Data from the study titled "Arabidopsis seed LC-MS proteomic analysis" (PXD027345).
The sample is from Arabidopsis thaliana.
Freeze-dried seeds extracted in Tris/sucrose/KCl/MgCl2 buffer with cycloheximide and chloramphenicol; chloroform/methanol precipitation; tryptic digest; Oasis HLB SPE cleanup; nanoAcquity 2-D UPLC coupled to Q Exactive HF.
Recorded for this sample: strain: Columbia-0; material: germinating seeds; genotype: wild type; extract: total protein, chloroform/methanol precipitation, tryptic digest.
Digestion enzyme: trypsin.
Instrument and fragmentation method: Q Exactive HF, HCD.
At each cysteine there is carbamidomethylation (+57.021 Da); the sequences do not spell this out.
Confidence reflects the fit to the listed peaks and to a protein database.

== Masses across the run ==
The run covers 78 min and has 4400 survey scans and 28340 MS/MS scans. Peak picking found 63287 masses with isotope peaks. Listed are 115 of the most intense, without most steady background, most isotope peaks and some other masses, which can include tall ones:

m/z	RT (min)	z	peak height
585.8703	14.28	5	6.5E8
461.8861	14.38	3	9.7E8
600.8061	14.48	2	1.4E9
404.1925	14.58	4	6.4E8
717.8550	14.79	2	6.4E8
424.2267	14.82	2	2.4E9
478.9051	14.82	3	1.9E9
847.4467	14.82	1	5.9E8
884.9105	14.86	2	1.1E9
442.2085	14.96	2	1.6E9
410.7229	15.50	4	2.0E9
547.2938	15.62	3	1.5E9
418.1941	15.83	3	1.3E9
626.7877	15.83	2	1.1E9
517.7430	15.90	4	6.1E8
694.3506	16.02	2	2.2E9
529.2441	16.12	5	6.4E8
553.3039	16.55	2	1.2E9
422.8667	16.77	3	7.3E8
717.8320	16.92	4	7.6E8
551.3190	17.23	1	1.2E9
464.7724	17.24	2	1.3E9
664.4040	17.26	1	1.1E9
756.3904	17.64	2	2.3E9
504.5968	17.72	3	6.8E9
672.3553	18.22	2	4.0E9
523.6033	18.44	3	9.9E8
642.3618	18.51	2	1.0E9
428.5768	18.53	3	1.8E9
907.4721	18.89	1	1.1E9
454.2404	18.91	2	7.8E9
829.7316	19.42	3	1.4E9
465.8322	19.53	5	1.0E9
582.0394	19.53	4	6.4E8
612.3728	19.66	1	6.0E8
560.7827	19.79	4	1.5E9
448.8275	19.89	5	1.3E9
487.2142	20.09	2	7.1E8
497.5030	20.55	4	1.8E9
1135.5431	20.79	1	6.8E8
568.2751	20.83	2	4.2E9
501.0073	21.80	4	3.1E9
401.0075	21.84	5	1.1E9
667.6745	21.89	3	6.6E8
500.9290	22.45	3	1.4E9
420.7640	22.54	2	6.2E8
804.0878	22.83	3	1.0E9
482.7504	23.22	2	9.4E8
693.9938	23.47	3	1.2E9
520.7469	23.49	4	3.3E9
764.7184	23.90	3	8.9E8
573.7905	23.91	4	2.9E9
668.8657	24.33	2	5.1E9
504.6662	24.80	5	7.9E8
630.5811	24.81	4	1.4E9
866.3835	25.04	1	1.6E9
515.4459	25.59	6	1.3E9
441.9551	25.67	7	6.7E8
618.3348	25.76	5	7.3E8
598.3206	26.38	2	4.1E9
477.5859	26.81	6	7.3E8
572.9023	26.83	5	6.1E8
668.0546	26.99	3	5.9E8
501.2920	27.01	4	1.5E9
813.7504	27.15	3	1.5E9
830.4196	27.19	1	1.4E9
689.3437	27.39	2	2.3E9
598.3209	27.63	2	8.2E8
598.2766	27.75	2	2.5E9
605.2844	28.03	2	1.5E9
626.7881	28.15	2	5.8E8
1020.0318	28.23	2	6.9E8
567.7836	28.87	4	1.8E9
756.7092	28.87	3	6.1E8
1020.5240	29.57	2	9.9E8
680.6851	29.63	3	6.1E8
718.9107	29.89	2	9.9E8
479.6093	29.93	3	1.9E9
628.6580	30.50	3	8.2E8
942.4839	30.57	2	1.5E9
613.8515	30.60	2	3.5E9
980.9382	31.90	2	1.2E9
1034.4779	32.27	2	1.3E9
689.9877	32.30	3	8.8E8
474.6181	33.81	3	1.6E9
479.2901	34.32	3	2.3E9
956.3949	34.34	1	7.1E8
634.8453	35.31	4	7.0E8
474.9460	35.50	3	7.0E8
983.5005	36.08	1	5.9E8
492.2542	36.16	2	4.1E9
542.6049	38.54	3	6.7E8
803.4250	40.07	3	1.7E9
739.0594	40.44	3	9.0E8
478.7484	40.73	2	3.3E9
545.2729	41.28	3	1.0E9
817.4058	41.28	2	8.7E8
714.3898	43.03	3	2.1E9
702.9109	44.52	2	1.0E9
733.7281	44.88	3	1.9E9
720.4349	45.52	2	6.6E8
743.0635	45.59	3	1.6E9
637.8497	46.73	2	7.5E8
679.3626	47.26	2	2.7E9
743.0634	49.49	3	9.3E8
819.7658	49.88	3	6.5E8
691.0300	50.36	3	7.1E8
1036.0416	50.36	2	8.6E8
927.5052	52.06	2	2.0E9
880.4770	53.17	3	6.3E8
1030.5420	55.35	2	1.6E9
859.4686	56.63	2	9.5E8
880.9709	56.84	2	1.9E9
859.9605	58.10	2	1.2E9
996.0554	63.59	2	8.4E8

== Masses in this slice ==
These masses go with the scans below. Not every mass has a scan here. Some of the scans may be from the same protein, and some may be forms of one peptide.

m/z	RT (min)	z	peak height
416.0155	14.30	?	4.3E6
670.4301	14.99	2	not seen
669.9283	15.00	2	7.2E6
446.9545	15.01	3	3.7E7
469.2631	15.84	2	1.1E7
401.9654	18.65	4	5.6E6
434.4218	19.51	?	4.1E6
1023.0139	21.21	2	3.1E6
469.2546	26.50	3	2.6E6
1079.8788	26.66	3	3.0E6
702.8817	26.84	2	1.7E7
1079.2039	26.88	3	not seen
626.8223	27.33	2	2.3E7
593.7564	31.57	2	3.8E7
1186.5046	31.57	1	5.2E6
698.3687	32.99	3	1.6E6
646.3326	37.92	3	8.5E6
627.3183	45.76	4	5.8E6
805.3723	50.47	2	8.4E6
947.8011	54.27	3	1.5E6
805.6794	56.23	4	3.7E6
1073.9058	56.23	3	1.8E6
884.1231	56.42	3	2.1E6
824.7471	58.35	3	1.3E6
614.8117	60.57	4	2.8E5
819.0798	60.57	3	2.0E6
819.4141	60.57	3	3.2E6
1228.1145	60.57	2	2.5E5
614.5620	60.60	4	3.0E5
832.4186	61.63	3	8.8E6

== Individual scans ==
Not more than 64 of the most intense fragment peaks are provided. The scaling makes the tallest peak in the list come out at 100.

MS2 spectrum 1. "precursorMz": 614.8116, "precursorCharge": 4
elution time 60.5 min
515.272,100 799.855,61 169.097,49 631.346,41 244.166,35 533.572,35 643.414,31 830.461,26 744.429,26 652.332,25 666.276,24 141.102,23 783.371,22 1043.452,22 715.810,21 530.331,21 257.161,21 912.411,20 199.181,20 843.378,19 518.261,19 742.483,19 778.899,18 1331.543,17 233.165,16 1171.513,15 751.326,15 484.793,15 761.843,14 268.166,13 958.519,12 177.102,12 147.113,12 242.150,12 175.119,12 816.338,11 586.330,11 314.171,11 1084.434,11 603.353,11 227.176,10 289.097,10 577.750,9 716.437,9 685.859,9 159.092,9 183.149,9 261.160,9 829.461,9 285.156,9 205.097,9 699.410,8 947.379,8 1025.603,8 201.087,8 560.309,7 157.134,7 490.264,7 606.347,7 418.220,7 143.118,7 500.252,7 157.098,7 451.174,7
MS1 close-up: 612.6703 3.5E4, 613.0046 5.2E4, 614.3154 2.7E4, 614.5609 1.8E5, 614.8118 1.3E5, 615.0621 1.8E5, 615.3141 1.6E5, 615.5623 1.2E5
Peptide: LLGFAELIPAVCQMEMHPGWR picked at isotope +1
How sure: high, 99%
Fragment matches:
141.10	internal PA-28
159.09	imm. W
169.10	internal PA
175.12	y1
177.10	internal GF-28
199.18	a2
201.09	internal AE
205.10	internal GF
227.18	b2
268.17	internal PAV
289.10	internal CQ
314.17	internal AEL
418.22	y3
515.27	y4
533.57	y13^3
577.75	y9-17^2
603.35	a6
631.35	b6
652.33	y5
666.28	y10^2
715.81	y11^2
716.44	a7
744.43	b7
751.33	y12^2
783.37	y6
799.86	y13^2
912.41	y7
1025.60	b10
1043.45	y8
1171.51	y9
1331.54	y10

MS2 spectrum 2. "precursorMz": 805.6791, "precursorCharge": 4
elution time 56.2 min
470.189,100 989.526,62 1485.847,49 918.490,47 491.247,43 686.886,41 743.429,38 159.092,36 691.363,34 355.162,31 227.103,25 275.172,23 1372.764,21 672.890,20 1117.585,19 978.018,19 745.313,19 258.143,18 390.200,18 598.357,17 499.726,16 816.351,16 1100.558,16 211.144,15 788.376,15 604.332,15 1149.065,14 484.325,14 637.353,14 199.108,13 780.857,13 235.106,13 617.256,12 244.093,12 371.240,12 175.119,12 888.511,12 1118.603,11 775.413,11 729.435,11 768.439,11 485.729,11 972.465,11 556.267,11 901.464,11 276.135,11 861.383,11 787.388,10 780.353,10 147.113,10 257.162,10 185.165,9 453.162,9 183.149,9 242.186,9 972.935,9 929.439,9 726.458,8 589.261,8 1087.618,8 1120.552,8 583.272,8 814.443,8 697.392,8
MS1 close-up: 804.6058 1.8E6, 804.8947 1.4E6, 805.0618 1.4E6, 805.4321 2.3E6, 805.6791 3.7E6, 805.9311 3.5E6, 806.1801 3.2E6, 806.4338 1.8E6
Peptide: IKENIKVFDWVIPEQDFQALNSITDQK picked at isotope +1
How sure: high, 99%
Fragment matches:
147.11	y1
159.09	imm. W
183.15	internal IP-28
199.11	internal PE-28
211.14	internal IP
227.10	internal PE
242.19	b2
244.09	internal EN
257.16	y2-18
258.14	y2-17
275.17	y2
276.14	internal FQ
355.16	internal PEQ
390.20	y3
470.19	internal PEQD
491.25	y4
598.36	b5
604.33	y5
617.26	internal PEQDF
637.35	b10^2
686.89	b11^2
691.36	y6
726.46	b6
743.43	b12^2
745.31	internal PEQDFQ
787.39	y7-18
788.38	y7-17
901.46	y8-17
918.49	y8
978.02	b16^2
989.53	y9
1087.62	b9
1100.56	y10-17
1117.59	y10
1372.76	b11
1485.85	b12

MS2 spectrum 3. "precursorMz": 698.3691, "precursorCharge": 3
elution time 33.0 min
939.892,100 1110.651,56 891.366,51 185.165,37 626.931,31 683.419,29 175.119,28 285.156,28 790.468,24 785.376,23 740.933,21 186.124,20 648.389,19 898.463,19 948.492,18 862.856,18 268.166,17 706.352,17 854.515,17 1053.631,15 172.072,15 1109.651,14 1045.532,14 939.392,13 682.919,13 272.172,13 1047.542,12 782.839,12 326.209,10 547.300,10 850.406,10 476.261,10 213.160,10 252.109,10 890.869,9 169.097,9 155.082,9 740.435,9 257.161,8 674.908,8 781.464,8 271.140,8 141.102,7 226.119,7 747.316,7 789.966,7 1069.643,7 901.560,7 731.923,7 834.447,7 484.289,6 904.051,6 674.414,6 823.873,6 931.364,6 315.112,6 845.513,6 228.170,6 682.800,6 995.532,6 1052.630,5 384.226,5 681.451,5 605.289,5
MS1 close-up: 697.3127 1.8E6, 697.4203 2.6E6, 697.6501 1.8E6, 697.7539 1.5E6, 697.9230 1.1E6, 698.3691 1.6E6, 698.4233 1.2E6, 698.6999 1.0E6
Peptide: RVIDGEDLFVNKTEGPFR picked at isotope +1
How sure: high, 99%
Fragment matches:
175.12	y1
476.26	y4
484.29	b4
706.35	y6
785.38	b7
834.45	y7
898.46	b8
948.49	y8
1045.53	b9

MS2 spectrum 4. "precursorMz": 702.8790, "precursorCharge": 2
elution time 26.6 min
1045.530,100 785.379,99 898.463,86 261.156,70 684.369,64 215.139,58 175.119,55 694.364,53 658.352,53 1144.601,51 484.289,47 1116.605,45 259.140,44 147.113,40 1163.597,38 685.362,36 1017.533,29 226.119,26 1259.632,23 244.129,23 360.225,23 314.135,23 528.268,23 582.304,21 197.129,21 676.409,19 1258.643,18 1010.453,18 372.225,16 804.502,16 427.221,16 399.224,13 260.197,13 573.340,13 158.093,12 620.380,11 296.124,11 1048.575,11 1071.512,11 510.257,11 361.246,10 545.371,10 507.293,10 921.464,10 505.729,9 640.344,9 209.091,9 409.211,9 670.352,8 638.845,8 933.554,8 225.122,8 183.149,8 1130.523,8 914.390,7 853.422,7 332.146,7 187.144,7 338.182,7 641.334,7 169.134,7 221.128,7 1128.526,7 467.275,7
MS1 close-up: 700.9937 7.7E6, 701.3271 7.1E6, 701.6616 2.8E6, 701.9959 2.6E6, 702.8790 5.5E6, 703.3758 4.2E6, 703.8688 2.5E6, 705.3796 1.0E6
Peptide: RVIDGEDLFVNK
How sure: high, 99%
Fragment matches:
147.11	y1
244.13	y2-17
261.16	y2
360.23	y3
484.29	b4
507.29	y4
620.38	y5
670.35	b6
694.36	precursor-17^2
785.38	b7
898.46	b8
921.46	y8
1017.53	a9
1045.53	b9
1116.61	a10
1144.60	b10
1258.64	b11

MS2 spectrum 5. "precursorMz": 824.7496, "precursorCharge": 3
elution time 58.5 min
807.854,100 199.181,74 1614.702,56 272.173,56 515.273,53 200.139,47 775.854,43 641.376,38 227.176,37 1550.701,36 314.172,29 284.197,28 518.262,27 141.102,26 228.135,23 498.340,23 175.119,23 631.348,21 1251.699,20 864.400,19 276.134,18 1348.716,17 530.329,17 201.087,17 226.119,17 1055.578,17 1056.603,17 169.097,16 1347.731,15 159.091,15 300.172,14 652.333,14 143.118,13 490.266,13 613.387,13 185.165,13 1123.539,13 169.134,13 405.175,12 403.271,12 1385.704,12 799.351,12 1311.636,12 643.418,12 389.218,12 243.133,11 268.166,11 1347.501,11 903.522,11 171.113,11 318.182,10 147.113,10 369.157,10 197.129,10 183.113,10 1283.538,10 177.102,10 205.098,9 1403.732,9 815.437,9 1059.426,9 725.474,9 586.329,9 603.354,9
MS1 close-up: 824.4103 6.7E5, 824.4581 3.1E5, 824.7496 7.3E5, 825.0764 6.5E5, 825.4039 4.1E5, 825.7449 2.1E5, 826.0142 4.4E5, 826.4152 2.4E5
Peptide: LLGFAELIPAVCQM[Oxidation]EMHPGWR picked at isotope +1
How sure: low, 60%
Alternatives: LLGFAELIPAVCQMEM[Oxidation]HPGWR picked at isotope +1 - very low, 30%
Too few site-determining ions to place the modification firmly.
Fragment matches (first sequence):
159.09	imm. W
175.12	y1
199.18	a2
227.18	b2
268.17	internal PAV
276.13	internal GFA
284.20	b3
314.17	internal AEL
318.18	internal LGF
389.22	internal LGFA
405.18	internal GFAE
515.27	y4
603.35	a6
631.35	b6
652.33	y5
775.85	y13-64^2
807.85	y13^2
864.40	y14^2
1283.54	y10-64
1550.70	y13-64
1614.70	y13

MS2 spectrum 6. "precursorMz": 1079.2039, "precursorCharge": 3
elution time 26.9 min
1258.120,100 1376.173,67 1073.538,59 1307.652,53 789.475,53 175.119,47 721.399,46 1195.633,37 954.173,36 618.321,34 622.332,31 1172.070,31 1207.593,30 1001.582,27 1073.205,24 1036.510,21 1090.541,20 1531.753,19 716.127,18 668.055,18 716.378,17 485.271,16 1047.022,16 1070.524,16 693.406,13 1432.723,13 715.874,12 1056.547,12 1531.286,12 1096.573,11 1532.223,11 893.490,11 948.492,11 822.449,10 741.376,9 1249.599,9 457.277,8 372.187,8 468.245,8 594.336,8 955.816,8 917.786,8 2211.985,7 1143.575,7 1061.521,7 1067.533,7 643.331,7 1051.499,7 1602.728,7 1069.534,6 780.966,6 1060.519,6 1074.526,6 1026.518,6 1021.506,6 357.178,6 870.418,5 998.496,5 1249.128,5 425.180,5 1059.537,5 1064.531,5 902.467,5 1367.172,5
Peptide: KNEIHVTAYSPLGSQEGGRDLIHDQTVDR
How sure: fairly high, 90%
Fragment matches:
175.12	y1
357.18	internal NEI
372.19	b3
457.28	a4
468.25	b4-17
485.27	b4
594.34	a5
618.32	y5
622.33	b5
693.41	a6
721.40	b6
741.38	y13^2
822.45	b7
893.49	b8
998.50	y18^2
1036.51	y28^3
1047.02	y19^2
1056.55	b9
1061.52	b20-18^2
1070.52	b20^2
1073.21	precursor-18^3
1073.54	precursor-17^3
1090.54	y20^2
1096.57	y9
1143.58	b10
1172.07	y21^2
1207.59	y22^2
1249.60	y23-17^2
1258.12	y23^2
1307.65	y24^2
1367.17	y25-18^2
1376.17	y25^2
1432.72	y26^2

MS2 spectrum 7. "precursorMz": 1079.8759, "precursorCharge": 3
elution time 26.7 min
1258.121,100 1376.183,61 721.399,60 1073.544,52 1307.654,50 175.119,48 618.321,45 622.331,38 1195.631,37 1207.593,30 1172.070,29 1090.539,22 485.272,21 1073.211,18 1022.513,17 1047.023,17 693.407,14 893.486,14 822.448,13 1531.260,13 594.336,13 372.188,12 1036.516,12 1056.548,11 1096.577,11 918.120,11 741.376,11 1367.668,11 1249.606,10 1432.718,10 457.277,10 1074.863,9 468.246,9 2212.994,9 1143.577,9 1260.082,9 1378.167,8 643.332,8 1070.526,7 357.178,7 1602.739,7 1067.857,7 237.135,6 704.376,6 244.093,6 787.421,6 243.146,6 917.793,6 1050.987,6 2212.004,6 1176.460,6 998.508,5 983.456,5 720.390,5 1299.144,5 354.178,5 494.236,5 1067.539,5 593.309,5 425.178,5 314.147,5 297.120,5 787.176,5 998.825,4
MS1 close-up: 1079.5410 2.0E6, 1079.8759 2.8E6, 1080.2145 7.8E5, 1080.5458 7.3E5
Peptide: KNEIHVTAYSPLGSQEGGRDLIHDQTVDR picked at isotope +2
How sure: high, 98%
Fragment matches:
175.12	y1
237.14	internal HV
243.15	b2
244.09	internal NE
354.18	b3-18
357.18	internal NEI
372.19	b3
457.28	a4
468.25	b4-17
485.27	b4
494.24	internal NEIH
594.34	a5
618.32	y5
622.33	b5
693.41	a6
704.38	b6-17
721.40	b6
741.38	y13^2
822.45	b7
893.49	b8
1036.52	y28^3
1047.02	y19^2
1056.55	b9
1070.53	b20^2
1073.21	precursor-18^3
1073.54	precursor-18^3 M+1
1090.54	y20^2
1096.58	y9
1143.58	b10
1172.07	y21^2
1207.59	y22^2
1249.61	y23-17^2
1258.12	y23^2
1299.14	y24-17^2
1307.65	y24^2
1367.67	y25-17^2
1376.18	y25^2
1432.72	y26^2
1531.26	b28^2

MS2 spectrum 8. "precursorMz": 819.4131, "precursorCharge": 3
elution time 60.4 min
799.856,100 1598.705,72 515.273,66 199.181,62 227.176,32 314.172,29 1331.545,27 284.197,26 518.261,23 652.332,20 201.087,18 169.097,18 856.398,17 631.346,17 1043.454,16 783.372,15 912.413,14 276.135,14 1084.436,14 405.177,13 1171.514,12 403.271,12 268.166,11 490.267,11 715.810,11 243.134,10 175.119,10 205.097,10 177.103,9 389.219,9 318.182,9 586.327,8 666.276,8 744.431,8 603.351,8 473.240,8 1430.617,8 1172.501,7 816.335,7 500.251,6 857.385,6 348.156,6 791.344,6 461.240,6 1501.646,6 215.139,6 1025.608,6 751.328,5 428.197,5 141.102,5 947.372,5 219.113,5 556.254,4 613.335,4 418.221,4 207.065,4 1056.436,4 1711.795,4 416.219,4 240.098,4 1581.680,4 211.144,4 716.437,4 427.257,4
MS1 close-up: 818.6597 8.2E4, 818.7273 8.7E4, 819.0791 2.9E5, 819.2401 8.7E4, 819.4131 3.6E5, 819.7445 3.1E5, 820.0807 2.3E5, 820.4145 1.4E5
Peptide: LLGFAELIPAVCQMEMHPGWR picked at isotope +1
How sure: high, 99%
Fragment matches:
141.10	internal PA-28
169.10	internal PA
175.12	y1
177.10	internal GF-28
199.18	a2
201.09	internal AE
205.10	internal GF
211.14	internal IP
215.14	internal EL-28
219.11	internal FA
227.18	b2
243.13	internal EL
268.17	internal PAV
276.14	internal GFA
284.20	b3
314.17	internal AEL
318.18	internal LGF
348.16	internal FAE
389.22	internal LGFA
405.18	internal GFAE
418.22	y3
427.26	internal AELI
428.20	internal PAVC
461.24	internal FAEL
515.27	y4
556.25	internal PAVCQ
603.35	a6
613.34	b6-18
631.35	b6
652.33	y5
666.28	y10^2
715.81	y11^2
716.44	a7
744.43	b7
751.33	y12^2
783.37	y6
791.34	y13-17^2
799.86	y13^2
856.40	y14^2
912.41	y7
1025.61	b10
1043.45	y8
1171.51	y9
1331.55	y10
1430.62	y11
1501.65	y12
1581.68	y13-17
1598.71	y13
1711.80	y14

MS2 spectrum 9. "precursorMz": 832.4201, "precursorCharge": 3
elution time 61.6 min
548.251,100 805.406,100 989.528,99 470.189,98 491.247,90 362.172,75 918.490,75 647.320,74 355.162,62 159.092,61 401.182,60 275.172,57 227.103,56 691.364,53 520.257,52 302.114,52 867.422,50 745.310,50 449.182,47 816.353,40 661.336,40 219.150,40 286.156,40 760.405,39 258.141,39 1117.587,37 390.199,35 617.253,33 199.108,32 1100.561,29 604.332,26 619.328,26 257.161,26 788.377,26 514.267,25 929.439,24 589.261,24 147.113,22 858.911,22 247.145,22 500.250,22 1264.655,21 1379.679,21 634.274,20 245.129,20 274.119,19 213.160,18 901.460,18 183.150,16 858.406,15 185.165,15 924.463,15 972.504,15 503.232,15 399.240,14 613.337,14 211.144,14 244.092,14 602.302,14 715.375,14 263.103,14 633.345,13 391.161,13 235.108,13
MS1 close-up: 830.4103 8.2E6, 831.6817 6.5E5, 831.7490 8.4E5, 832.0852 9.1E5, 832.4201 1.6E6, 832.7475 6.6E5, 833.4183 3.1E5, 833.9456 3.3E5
Peptide: VFDWVIPEQDFQALNSITDQK picked at isotope +2
How sure: high, 99%
Fragment matches:
147.11	y1
159.09	imm. W
183.15	internal IP-28
185.17	internal VI-28
199.11	internal PE-28
211.14	internal IP
213.16	internal VI
219.15	a2
227.10	internal PE
235.11	internal FD-28
244.09	internal QD
247.15	b2
257.16	y2-18
263.10	internal FD
274.12	internal DW-28
275.17	y2
286.16	internal WV
302.11	internal DW
355.16	internal PEQ
362.17	b3
390.20	y3
391.16	internal QDF
399.24	internal WVI
401.18	internal DWV
449.18	internal FDW
470.19	internal PEQD
491.25	y4
514.27	internal DWVI
520.26	a4
548.25	b4
604.33	y5
617.25	internal PEQDF
619.33	a5
647.32	b5
691.36	y6
760.41	b6
788.38	y7-17
805.41	y7
858.91	y15-17^2
867.42	y15^2
901.46	y8-17
918.49	y8
972.50	y9-17
989.53	y9
1100.56	y10-17
1117.59	y10
1264.66	y11
1379.68	y12

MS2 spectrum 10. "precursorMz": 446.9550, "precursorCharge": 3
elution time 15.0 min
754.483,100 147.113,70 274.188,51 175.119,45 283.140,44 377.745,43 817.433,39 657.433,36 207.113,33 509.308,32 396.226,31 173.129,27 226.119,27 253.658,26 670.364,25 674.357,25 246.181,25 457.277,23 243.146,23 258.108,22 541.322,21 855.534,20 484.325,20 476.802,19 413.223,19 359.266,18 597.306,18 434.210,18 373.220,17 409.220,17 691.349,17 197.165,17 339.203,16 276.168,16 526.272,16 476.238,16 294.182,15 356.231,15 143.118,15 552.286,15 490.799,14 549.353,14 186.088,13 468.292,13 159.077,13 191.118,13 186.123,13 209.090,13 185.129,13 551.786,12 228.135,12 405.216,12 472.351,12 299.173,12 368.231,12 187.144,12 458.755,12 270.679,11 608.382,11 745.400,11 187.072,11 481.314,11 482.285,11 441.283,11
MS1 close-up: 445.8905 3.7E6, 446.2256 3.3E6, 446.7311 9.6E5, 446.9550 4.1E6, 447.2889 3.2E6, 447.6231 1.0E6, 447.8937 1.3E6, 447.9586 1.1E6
Peptide: KLNKTPGQILVK
How sure: high, 98%
Fragment matches:
147.11	y1
246.18	y2
283.14	internal PGQ
299.17	internal GQI
339.20	b3-17
356.23	b3
359.27	y3
377.75	y7^2
396.23	internal PGQI
441.28	precursor-17^3
457.28	internal LNKT
472.35	y4
482.29	b9-17^2
484.33	b4
490.80	b9^2
509.31	internal PGQIL
608.38	internal PGQILV
657.43	y6
754.48	y7
855.53	y8
Likely co-fragmented peptide: YAADVFEKHTR [z=3] - y1 175.12, y2 276.17, y3 413.22, y4 541.32, y5 670.36, y6 817.43

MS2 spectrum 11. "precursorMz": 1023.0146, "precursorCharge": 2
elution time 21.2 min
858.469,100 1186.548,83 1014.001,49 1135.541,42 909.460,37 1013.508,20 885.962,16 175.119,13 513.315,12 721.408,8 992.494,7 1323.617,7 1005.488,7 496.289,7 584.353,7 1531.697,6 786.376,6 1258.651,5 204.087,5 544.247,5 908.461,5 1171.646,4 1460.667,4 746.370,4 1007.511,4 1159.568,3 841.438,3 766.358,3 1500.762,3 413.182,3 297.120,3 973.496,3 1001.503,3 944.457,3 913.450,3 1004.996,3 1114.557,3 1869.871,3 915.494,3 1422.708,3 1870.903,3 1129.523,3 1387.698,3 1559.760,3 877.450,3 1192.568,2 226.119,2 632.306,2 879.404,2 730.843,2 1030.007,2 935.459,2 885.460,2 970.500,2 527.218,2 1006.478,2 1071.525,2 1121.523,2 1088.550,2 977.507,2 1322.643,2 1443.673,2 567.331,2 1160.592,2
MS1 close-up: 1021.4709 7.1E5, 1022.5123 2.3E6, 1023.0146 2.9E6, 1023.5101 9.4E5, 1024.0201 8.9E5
Peptide: unidentified

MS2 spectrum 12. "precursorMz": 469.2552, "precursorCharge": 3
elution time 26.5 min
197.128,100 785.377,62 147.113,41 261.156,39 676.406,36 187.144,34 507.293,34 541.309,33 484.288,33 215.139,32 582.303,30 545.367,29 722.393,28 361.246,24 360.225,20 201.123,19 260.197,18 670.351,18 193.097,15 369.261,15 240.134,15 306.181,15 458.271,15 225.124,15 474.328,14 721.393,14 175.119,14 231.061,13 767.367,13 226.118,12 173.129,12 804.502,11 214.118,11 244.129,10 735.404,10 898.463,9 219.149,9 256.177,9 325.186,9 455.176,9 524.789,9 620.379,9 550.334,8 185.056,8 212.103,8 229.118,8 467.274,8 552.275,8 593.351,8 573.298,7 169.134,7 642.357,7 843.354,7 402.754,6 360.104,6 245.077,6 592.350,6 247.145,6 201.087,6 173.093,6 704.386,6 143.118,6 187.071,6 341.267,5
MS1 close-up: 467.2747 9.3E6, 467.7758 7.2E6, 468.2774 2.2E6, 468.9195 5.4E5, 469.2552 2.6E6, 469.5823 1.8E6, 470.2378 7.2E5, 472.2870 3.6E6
Peptide: RVIDGEDLFVNK picked at isotope +1
How sure: high, 99%
Fragment matches:
147.11	y1
244.13	y2-17
256.18	b2
261.16	y2
341.27	a3
360.23	y3
369.26	b3
484.29	b4
507.29	y4
541.31	b5
620.38	y5
642.36	a6
670.35	b6
735.40	y6
767.37	b7-18
785.38	b7
898.46	b8

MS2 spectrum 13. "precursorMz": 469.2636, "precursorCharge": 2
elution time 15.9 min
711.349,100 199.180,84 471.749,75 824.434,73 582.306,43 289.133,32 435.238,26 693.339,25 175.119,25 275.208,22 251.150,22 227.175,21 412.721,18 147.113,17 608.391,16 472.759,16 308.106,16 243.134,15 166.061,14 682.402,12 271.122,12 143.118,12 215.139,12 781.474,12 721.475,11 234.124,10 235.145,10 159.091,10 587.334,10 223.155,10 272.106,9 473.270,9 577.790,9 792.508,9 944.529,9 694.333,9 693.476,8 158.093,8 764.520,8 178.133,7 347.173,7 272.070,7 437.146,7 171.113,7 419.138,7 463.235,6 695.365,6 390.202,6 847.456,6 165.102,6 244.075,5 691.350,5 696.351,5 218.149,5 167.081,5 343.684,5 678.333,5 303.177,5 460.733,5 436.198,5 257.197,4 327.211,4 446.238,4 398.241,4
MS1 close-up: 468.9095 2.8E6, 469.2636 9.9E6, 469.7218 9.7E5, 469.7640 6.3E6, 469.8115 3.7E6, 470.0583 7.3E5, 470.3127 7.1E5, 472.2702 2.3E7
Peptide: ILEFCKK
How sure: high, 99%
Fragment matches:
147.11	y1
199.18	a2
215.14	internal LE-28
227.18	b2
243.13	internal LE
257.20	y2-18
275.21	y2
289.13	internal CK
308.11	internal FC
347.17	y5-18^2
390.20	internal LEF
412.72	y6^2
419.14	internal EFC-18
435.24	y3
436.20	internal FCK
437.15	internal EFC
582.31	y4
693.34	y5-18
711.35	y5
824.43	y6
Likely co-fragmented peptide: AVRPIALAK [z=2] - b2 171.11, y2 218.15, b3 327.21, b6 608.39, b7 721.48, b8 792.51

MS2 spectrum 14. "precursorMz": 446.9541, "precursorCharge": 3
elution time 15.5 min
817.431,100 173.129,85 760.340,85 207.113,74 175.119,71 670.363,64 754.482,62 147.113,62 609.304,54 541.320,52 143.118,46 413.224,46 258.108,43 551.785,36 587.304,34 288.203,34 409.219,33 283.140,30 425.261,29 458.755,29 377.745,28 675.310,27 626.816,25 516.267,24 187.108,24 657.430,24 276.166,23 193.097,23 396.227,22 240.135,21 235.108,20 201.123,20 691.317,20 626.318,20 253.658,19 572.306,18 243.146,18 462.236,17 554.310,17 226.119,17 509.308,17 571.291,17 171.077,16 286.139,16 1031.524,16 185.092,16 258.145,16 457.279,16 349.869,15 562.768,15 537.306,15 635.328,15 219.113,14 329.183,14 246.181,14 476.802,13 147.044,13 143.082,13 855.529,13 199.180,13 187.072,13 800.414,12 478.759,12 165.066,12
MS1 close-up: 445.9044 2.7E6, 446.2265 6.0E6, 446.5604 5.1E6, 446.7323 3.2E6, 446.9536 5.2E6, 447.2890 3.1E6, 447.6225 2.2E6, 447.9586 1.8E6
The same precursor as scan 10. Recurring here: that scan's y1, y2, y6, y7, y7^2 and y8.
Peptide: KLNKTPGQILVK
How sure: fairly high, 90%
Fragment matches:
147.11	y1
246.18	y2
377.75	y7^2
657.43	y6
754.48	y7
855.53	y8
Likely co-fragmented peptide: YAADVFEKHTR [z=3] - y1 175.12, b2 235.11, y2 276.17, y3 413.22, y4 541.32, y5 670.36, y6 817.43, y8 1031.52

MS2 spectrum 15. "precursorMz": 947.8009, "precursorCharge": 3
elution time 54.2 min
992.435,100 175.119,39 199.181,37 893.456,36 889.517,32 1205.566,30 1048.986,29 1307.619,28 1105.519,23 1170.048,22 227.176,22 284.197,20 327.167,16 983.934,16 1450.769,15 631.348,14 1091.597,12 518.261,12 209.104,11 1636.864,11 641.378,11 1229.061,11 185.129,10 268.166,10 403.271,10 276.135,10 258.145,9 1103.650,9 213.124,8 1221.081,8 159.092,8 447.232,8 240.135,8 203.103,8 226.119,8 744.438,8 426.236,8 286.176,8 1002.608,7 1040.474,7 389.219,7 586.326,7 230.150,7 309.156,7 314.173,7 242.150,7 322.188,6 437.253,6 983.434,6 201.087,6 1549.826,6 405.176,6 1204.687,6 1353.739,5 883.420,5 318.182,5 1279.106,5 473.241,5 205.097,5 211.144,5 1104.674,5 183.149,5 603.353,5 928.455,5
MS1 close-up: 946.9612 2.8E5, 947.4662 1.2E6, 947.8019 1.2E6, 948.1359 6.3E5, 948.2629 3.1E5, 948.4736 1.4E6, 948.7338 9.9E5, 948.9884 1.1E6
Peptide: LLGFAELIPAVCQMEMHPGWRNDR picked at isotope +1
How sure: fairly high, 90%
Fragment matches:
159.09	imm. W
175.12	y1
183.15	internal IP-28
199.18	a2
201.09	internal AE
205.10	internal GF
211.14	internal IP
227.18	b2
268.17	internal PAV
276.14	internal GFA
284.20	b3
314.17	internal AEL
318.18	internal LGF
389.22	internal LGFA
405.18	internal GFAE
603.35	a6
631.35	b6
744.44	b7
883.42	y7-17
983.43	y16-18^2
983.93	y16-17^2
992.44	y16^2
1040.47	y17-17^2
1048.99	y17^2
1105.52	y18^2
1170.05	y19^2
1205.57	y20^2
1279.11	y21^2
1307.62	y22^2

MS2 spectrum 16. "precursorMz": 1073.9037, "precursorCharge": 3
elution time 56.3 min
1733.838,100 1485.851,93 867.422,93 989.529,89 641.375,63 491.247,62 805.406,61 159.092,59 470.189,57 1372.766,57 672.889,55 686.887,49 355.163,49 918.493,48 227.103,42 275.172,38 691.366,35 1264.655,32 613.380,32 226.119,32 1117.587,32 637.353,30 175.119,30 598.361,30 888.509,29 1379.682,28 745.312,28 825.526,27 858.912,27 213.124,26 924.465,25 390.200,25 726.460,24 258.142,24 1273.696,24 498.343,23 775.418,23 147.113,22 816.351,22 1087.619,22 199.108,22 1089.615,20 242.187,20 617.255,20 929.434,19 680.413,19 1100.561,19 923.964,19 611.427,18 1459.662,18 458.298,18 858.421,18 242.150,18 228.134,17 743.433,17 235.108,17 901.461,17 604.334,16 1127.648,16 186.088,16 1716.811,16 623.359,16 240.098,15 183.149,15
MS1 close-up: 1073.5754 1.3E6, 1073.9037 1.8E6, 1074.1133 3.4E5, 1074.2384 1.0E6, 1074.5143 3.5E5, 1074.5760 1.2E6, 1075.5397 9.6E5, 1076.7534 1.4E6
Peptide: IKENIKVFDWVIPEQDFQALNSITDQK picked at isotope +1
How sure: high, 99%
Fragment matches:
147.11	y1
159.09	imm. W
199.11	internal PE-28
227.10	internal PE
228.13	internal NI
242.19	b2
258.14	y2-17
275.17	y2
355.16	internal PEQ
390.20	y3
470.19	internal PEQD
491.25	y4
598.36	b5
604.33	y5
617.26	internal PEQDF
637.35	b10^2
686.89	b11^2
691.37	y6
726.46	b6
743.43	b12^2
805.41	y7
825.53	b7
858.42	y15-18^2
858.91	y15-17^2
867.42	y15^2
901.46	y8-17
918.49	y8
923.96	y16^2
924.47	y16^2 M+1
989.53	y9
1087.62	b9
1100.56	y10-17
1117.59	y10
1264.66	y11
1273.70	b10
1372.77	b11
1379.68	y12
1485.85	b12
1716.81	y15-17
1733.84	y15

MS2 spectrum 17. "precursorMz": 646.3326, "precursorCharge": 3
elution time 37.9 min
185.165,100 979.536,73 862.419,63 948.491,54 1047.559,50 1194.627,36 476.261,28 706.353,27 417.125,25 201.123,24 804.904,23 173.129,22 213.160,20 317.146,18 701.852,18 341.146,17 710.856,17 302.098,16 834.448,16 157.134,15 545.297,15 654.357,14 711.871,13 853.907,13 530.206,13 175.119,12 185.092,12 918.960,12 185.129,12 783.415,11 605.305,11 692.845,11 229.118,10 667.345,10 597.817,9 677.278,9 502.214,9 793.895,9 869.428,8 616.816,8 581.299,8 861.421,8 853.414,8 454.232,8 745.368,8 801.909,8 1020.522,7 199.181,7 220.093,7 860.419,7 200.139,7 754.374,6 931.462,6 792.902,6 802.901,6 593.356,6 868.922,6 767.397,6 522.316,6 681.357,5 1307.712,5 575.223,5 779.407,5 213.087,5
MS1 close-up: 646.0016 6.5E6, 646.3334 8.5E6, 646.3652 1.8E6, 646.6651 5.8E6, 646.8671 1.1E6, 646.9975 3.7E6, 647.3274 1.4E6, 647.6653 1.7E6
Peptide: VIDGEDLFVNKTEGPFR picked at isotope +1
How sure: high, 99%
Fragment matches:
175.12	y1
185.17	a2
201.12	internal ID-28
213.16	b2
229.12	internal ID
302.10	internal DGE
417.13	internal DGED
476.26	y4
597.82	y10^2
605.31	y5
654.36	y11^2
706.35	y6
711.87	y12^2
804.90	y14^2
834.45	y7
853.41	y15-18^2
853.91	y15-17^2
862.42	y15^2
918.96	y16^2
931.46	y8-17
948.49	y8
1047.56	y9
1194.63	y10
1307.71	y11

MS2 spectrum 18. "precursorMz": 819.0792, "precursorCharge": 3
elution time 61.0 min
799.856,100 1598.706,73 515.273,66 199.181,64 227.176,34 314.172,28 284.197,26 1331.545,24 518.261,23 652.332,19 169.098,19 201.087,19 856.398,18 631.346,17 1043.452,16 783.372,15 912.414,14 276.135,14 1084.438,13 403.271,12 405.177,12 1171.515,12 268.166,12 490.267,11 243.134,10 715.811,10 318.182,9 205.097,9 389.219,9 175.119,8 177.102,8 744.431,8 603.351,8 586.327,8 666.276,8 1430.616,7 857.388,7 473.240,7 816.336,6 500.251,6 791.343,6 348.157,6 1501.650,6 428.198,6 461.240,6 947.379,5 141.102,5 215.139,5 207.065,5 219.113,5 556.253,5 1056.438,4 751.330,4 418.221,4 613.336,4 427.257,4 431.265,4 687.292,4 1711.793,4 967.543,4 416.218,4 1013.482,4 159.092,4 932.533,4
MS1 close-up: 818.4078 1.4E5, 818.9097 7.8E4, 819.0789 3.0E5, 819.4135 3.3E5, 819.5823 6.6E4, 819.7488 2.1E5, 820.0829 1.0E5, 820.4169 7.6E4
Peptide: LLGFAELIPAVCQMEMHPGWR
How sure: high, 99%
Fragment matches:
141.10	internal PA-28
159.09	imm. W
169.10	internal PA
175.12	y1
177.10	internal GF-28
199.18	a2
201.09	internal AE
205.10	internal GF
215.14	internal EL-28
219.11	internal FA
227.18	b2
243.13	internal EL
268.17	internal PAV
276.14	internal GFA
284.20	b3
314.17	internal AEL
318.18	internal LGF
348.16	internal FAE
389.22	internal LGFA
403.27	a4
405.18	internal GFAE
418.22	y3
427.26	internal AELI
428.20	internal PAVC
431.27	b4
461.24	internal FAEL
515.27	y4
556.25	internal PAVCQ
603.35	a6
613.34	b6-18
631.35	b6
652.33	y5
666.28	y10^2
687.29	internal PAVCQM
715.81	y11^2
744.43	b7
751.33	y12^2
783.37	y6
791.34	y13-17^2
799.86	y13^2
856.40	y14^2
912.41	y7
1043.45	y8
1171.52	y9
1331.55	y10
1430.62	y11
1501.65	y12
1598.71	y13
1711.79	y14

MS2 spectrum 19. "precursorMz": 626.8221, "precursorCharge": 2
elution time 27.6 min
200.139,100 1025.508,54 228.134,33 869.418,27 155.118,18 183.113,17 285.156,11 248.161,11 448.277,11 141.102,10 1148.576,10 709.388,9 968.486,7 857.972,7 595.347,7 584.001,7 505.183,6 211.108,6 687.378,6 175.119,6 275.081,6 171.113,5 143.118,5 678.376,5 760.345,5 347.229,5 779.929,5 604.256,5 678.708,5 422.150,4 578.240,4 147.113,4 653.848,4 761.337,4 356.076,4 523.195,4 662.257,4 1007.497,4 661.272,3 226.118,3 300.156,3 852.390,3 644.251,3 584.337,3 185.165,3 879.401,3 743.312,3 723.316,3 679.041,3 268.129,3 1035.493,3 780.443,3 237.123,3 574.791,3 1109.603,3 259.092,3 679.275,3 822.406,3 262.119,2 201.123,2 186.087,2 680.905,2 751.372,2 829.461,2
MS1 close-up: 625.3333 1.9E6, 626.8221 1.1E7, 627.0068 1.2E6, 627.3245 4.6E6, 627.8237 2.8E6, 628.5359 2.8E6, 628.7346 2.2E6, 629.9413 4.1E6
Peptide: NIGVCNFTVTK
How sure: high, 99%
Fragment matches:
143.12	internal IG-28
147.11	y1
171.11	internal IG
183.11	internal TV-18
200.14	a2
201.12	internal TV
211.11	b2-17
228.13	b2
248.16	y2
262.12	internal NF
268.13	b3-17
275.08	internal CN
285.16	b3
347.23	y3
422.15	internal CNF
448.28	y4
523.20	internal CNFT
595.35	y5
709.39	y6
852.39	y7-17
869.42	y7
968.49	y8
1007.50	y9-18
1025.51	y9

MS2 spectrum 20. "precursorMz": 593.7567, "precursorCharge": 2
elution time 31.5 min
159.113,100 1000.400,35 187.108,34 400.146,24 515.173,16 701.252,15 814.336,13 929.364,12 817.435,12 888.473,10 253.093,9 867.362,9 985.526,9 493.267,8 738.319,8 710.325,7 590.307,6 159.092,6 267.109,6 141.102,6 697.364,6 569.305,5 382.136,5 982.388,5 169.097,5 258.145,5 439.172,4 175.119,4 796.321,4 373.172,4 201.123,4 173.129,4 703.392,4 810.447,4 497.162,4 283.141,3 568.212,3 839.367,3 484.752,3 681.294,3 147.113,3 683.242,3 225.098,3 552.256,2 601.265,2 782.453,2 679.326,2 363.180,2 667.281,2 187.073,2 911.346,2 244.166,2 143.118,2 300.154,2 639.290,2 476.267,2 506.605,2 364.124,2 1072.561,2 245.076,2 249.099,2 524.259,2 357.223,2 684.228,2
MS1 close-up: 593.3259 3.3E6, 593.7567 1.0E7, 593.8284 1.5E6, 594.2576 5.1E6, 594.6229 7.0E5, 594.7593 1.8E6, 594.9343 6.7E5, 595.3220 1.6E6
Peptide: SVADLWDHED
How sure: high, 99%
Fragment matches:
159.09	imm. W
159.11	a2
169.10	b2-18
187.07	internal AD
187.11	b2
225.10	internal DH-28
245.08	y2-18
249.10	internal HE-18
253.09	internal DH
258.15	b3
267.11	internal HE
300.15	internal ADL
373.17	b4
382.14	y3-18
400.15	y3
439.17	internal WDH
497.16	y4-18
515.17	y4
552.26	internal LWDH
568.21	internal WDHE
683.24	y5-18
701.25	y5
796.32	y6-18
814.34	y6
911.35	y7-18
929.36	y7
982.39	y8-18
1000.40	y8
Likely co-fragmented peptide: ISPANLNLGMR [z=2] - y1 175.12, b2 201.12, y3 363.18, y4 476.27, y5 590.31, y6 703.39, y7 817.44, y8 888.47, y9 985.53, y10 1072.56

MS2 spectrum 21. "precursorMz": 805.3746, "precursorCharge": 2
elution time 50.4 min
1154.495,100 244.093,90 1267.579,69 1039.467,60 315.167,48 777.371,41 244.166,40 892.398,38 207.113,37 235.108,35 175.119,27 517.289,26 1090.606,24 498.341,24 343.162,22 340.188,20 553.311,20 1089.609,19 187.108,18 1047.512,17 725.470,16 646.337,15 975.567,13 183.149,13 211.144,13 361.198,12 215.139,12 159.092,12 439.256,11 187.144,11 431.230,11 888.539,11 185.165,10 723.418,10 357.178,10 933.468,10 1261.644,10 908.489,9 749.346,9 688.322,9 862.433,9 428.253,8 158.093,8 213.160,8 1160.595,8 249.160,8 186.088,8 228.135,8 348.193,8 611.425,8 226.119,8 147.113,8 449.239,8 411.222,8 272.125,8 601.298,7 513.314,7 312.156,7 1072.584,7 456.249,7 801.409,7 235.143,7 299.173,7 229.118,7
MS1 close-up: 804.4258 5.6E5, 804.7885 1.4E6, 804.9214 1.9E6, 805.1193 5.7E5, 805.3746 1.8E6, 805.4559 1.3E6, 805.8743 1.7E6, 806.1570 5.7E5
Peptide: AGDVLDFDMEGVWR
How sure: high, 99%
Fragment matches:
158.09	y1-17
159.09	imm. W
175.12	y1
185.17	internal VL-28
213.16	internal VL
229.12	internal LD
244.09	b3
272.13	internal GDV
315.17	a4
343.16	b4
361.20	y2
428.25	a5
456.25	b5
517.29	y4
646.34	y5
777.37	y6
892.40	y7
1039.47	y8
1154.50	y9
1267.58	y10

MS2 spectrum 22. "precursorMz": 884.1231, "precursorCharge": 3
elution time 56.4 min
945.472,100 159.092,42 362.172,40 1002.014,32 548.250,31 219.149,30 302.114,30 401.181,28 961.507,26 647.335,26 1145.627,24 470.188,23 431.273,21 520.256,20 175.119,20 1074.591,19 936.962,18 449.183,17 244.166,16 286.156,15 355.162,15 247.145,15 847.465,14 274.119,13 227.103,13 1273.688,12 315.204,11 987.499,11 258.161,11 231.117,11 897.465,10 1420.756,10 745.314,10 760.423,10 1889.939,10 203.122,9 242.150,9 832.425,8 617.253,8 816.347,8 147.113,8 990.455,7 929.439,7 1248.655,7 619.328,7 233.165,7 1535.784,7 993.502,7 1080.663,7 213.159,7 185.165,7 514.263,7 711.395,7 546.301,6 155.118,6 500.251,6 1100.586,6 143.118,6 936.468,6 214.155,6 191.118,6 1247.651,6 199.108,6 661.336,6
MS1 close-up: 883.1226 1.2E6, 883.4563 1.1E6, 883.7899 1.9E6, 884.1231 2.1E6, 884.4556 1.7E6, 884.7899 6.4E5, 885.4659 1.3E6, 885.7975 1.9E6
Peptide: VFDWVIPEQDFQALNSITDQKR picked at isotope +1
How sure: high, 99%
Fragment matches:
159.09	imm. W
175.12	y1
185.17	internal VI-28
199.11	internal PE-28
213.16	internal VI
219.15	a2
227.10	internal PE
247.15	b2
258.16	internal WV-28
274.12	internal DW-28
286.16	internal WV
302.11	internal DW
355.16	internal PEQ
362.17	b3
401.18	internal DWV
431.27	y3
449.18	internal FDW
470.19	internal PEQD
514.26	internal DWVI
520.26	a4
546.30	y4
548.25	b4
617.25	internal PEQDF
745.31	internal PEQDFQ
832.43	y14^2
847.47	y7
936.47	y16-18^2
936.96	y16-17^2
945.47	y16^2
961.51	y8
993.50	y17-17^2
1002.01	y17^2
1074.59	y9
1145.63	y10
1273.69	y11
1420.76	y12
1535.78	y13

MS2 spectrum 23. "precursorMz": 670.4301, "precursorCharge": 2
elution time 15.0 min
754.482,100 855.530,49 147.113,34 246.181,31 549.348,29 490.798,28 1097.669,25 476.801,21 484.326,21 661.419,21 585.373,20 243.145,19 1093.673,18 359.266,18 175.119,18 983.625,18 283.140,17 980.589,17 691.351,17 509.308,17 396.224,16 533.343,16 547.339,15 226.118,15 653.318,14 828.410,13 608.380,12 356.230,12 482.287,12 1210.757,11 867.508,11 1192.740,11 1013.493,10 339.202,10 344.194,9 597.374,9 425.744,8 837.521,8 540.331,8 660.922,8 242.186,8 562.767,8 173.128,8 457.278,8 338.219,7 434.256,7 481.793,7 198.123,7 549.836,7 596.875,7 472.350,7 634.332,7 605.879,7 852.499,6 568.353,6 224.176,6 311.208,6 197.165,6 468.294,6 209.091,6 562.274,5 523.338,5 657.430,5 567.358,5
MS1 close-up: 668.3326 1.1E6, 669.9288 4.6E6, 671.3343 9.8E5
Peptide: KLNKTPGQILVK picked at isotope +1
How sure: high, 99%
Fragment matches:
147.11	y1
224.18	b2-18
242.19	b2
243.15	internal NK
246.18	y2
283.14	internal PGQ
338.22	b3-18
339.20	b3-17
344.19	internal NKT
356.23	b3
359.27	y3
396.22	internal PGQI
425.74	b8-17^2
434.26	b8^2
457.28	internal LNKT
472.35	y4
481.79	b9-18^2
482.29	b9-17^2
484.33	b4
490.80	b9^2
509.31	internal PGQIL
540.33	y10-18^2
547.34	b10^2
567.36	b5-18
585.37	b5
596.88	b11^2
597.37	b11^2 M+1
605.88	y11^2
608.38	internal PGQILV
657.43	y6
660.92	precursor-18^2
661.42	precursor-17^2
754.48	y7
837.52	y8-18
855.53	y8
867.51	b8
980.59	b9
983.63	y9
1093.67	b10
1097.67	y10
1192.74	b11
1210.76	y11

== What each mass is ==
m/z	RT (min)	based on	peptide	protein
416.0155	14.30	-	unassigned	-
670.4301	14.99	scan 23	KLNKTPGQILVK picked at isotope +1	NAD(P)-linked oxidoreductase superfamily protein (F4K9G7)
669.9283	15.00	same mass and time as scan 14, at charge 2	KLNKTPGQILVK	NAD(P)-linked oxidoreductase superfamily protein (F4K9G7)
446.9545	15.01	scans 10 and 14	KLNKTPGQILVK	NAD(P)-linked oxidoreductase superfamily protein (F4K9G7)
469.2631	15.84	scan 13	ILEFCKK	NAD(P)-linked oxidoreductase superfamily protein (F4K9G7)
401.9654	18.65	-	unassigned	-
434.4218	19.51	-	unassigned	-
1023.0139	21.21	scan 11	unassigned	-
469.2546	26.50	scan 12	RVIDGEDLFVNK picked at isotope +1	NAD(P)-linked oxidoreductase superfamily protein (F4K9G7)
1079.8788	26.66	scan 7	KNEIHVTAYSPLGSQEGGRDLIHDQTVDR picked at isotope +2	NAD(P)-linked oxidoreductase superfamily protein (F4K9G7)
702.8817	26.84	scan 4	RVIDGEDLFVNK	NAD(P)-linked oxidoreductase superfamily protein (F4K9G7)
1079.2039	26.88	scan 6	KNEIHVTAYSPLGSQEGGRDLIHDQTVDR	NAD(P)-linked oxidoreductase superfamily protein (F4K9G7)
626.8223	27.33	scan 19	NIGVCNFTVTK	NAD(P)-linked oxidoreductase superfamily protein (F4K9G7)
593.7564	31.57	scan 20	SVADLWDHED	NAD(P)-linked oxidoreductase superfamily protein (F4K9G7)
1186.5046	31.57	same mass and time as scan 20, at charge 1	SVADLWDHED	NAD(P)-linked oxidoreductase superfamily protein (F4K9G7)
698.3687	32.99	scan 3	RVIDGEDLFVNKTEGPFR picked at isotope +1	NAD(P)-linked oxidoreductase superfamily protein (F4K9G7)
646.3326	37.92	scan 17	VIDGEDLFVNKTEGPFR picked at isotope +1	NAD(P)-linked oxidoreductase superfamily protein (F4K9G7)
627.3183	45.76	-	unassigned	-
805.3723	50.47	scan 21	AGDVLDFDMEGVWR	NAD(P)-linked oxidoreductase superfamily protein (F4K9G7)
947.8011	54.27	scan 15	LLGFAELIPAVCQMEMHPGWRNDR picked at isotope +1	NAD(P)-linked oxidoreductase superfamily protein (F4K9G7)
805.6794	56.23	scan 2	IKENIKVFDWVIPEQDFQALNSITDQK picked at isotope +1	NAD(P)-linked oxidoreductase superfamily protein (F4K9G7)
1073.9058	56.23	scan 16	IKENIKVFDWVIPEQDFQALNSITDQK picked at isotope +1	NAD(P)-linked oxidoreductase superfamily protein (F4K9G7)
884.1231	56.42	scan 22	VFDWVIPEQDFQALNSITDQKR picked at isotope +1	NAD(P)-linked oxidoreductase superfamily protein (F4K9G7)
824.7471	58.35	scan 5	LLGFAELIPAVCQM[Oxidation]EMHPGWR picked at isotope +1 (site uncertain)	NAD(P)-linked oxidoreductase superfamily protein (F4K9G7)
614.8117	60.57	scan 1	LLGFAELIPAVCQMEMHPGWR picked at isotope +1	NAD(P)-linked oxidoreductase superfamily protein (F4K9G7)
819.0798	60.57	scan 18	LLGFAELIPAVCQMEMHPGWR	NAD(P)-linked oxidoreductase superfamily protein (F4K9G7)
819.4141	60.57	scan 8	LLGFAELIPAVCQMEMHPGWR picked at isotope +1	NAD(P)-linked oxidoreductase superfamily protein (F4K9G7)
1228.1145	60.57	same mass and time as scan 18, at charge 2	LLGFAELIPAVCQMEMHPGWR	NAD(P)-linked oxidoreductase superfamily protein (F4K9G7)
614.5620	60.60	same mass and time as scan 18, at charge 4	LLGFAELIPAVCQMEMHPGWR	NAD(P)-linked oxidoreductase superfamily protein (F4K9G7)
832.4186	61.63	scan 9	VFDWVIPEQDFQALNSITDQK picked at isotope +2	NAD(P)-linked oxidoreductase superfamily protein (F4K9G7)

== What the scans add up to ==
- Scans 1, 2, 3, 4, 5, 6, 7, 8, 9, 10, 12, 13, 14, 15, 16, 17, 18, 19, 20, 21, 22 and 23: 14 peptides of NAD(P)-linked oxidoreductase superfamily protein (At5g01670, F4K9G7). These scans cover residues 163-176, 189-199, 203-261, 265-276 and 295-349 of its 349 residues.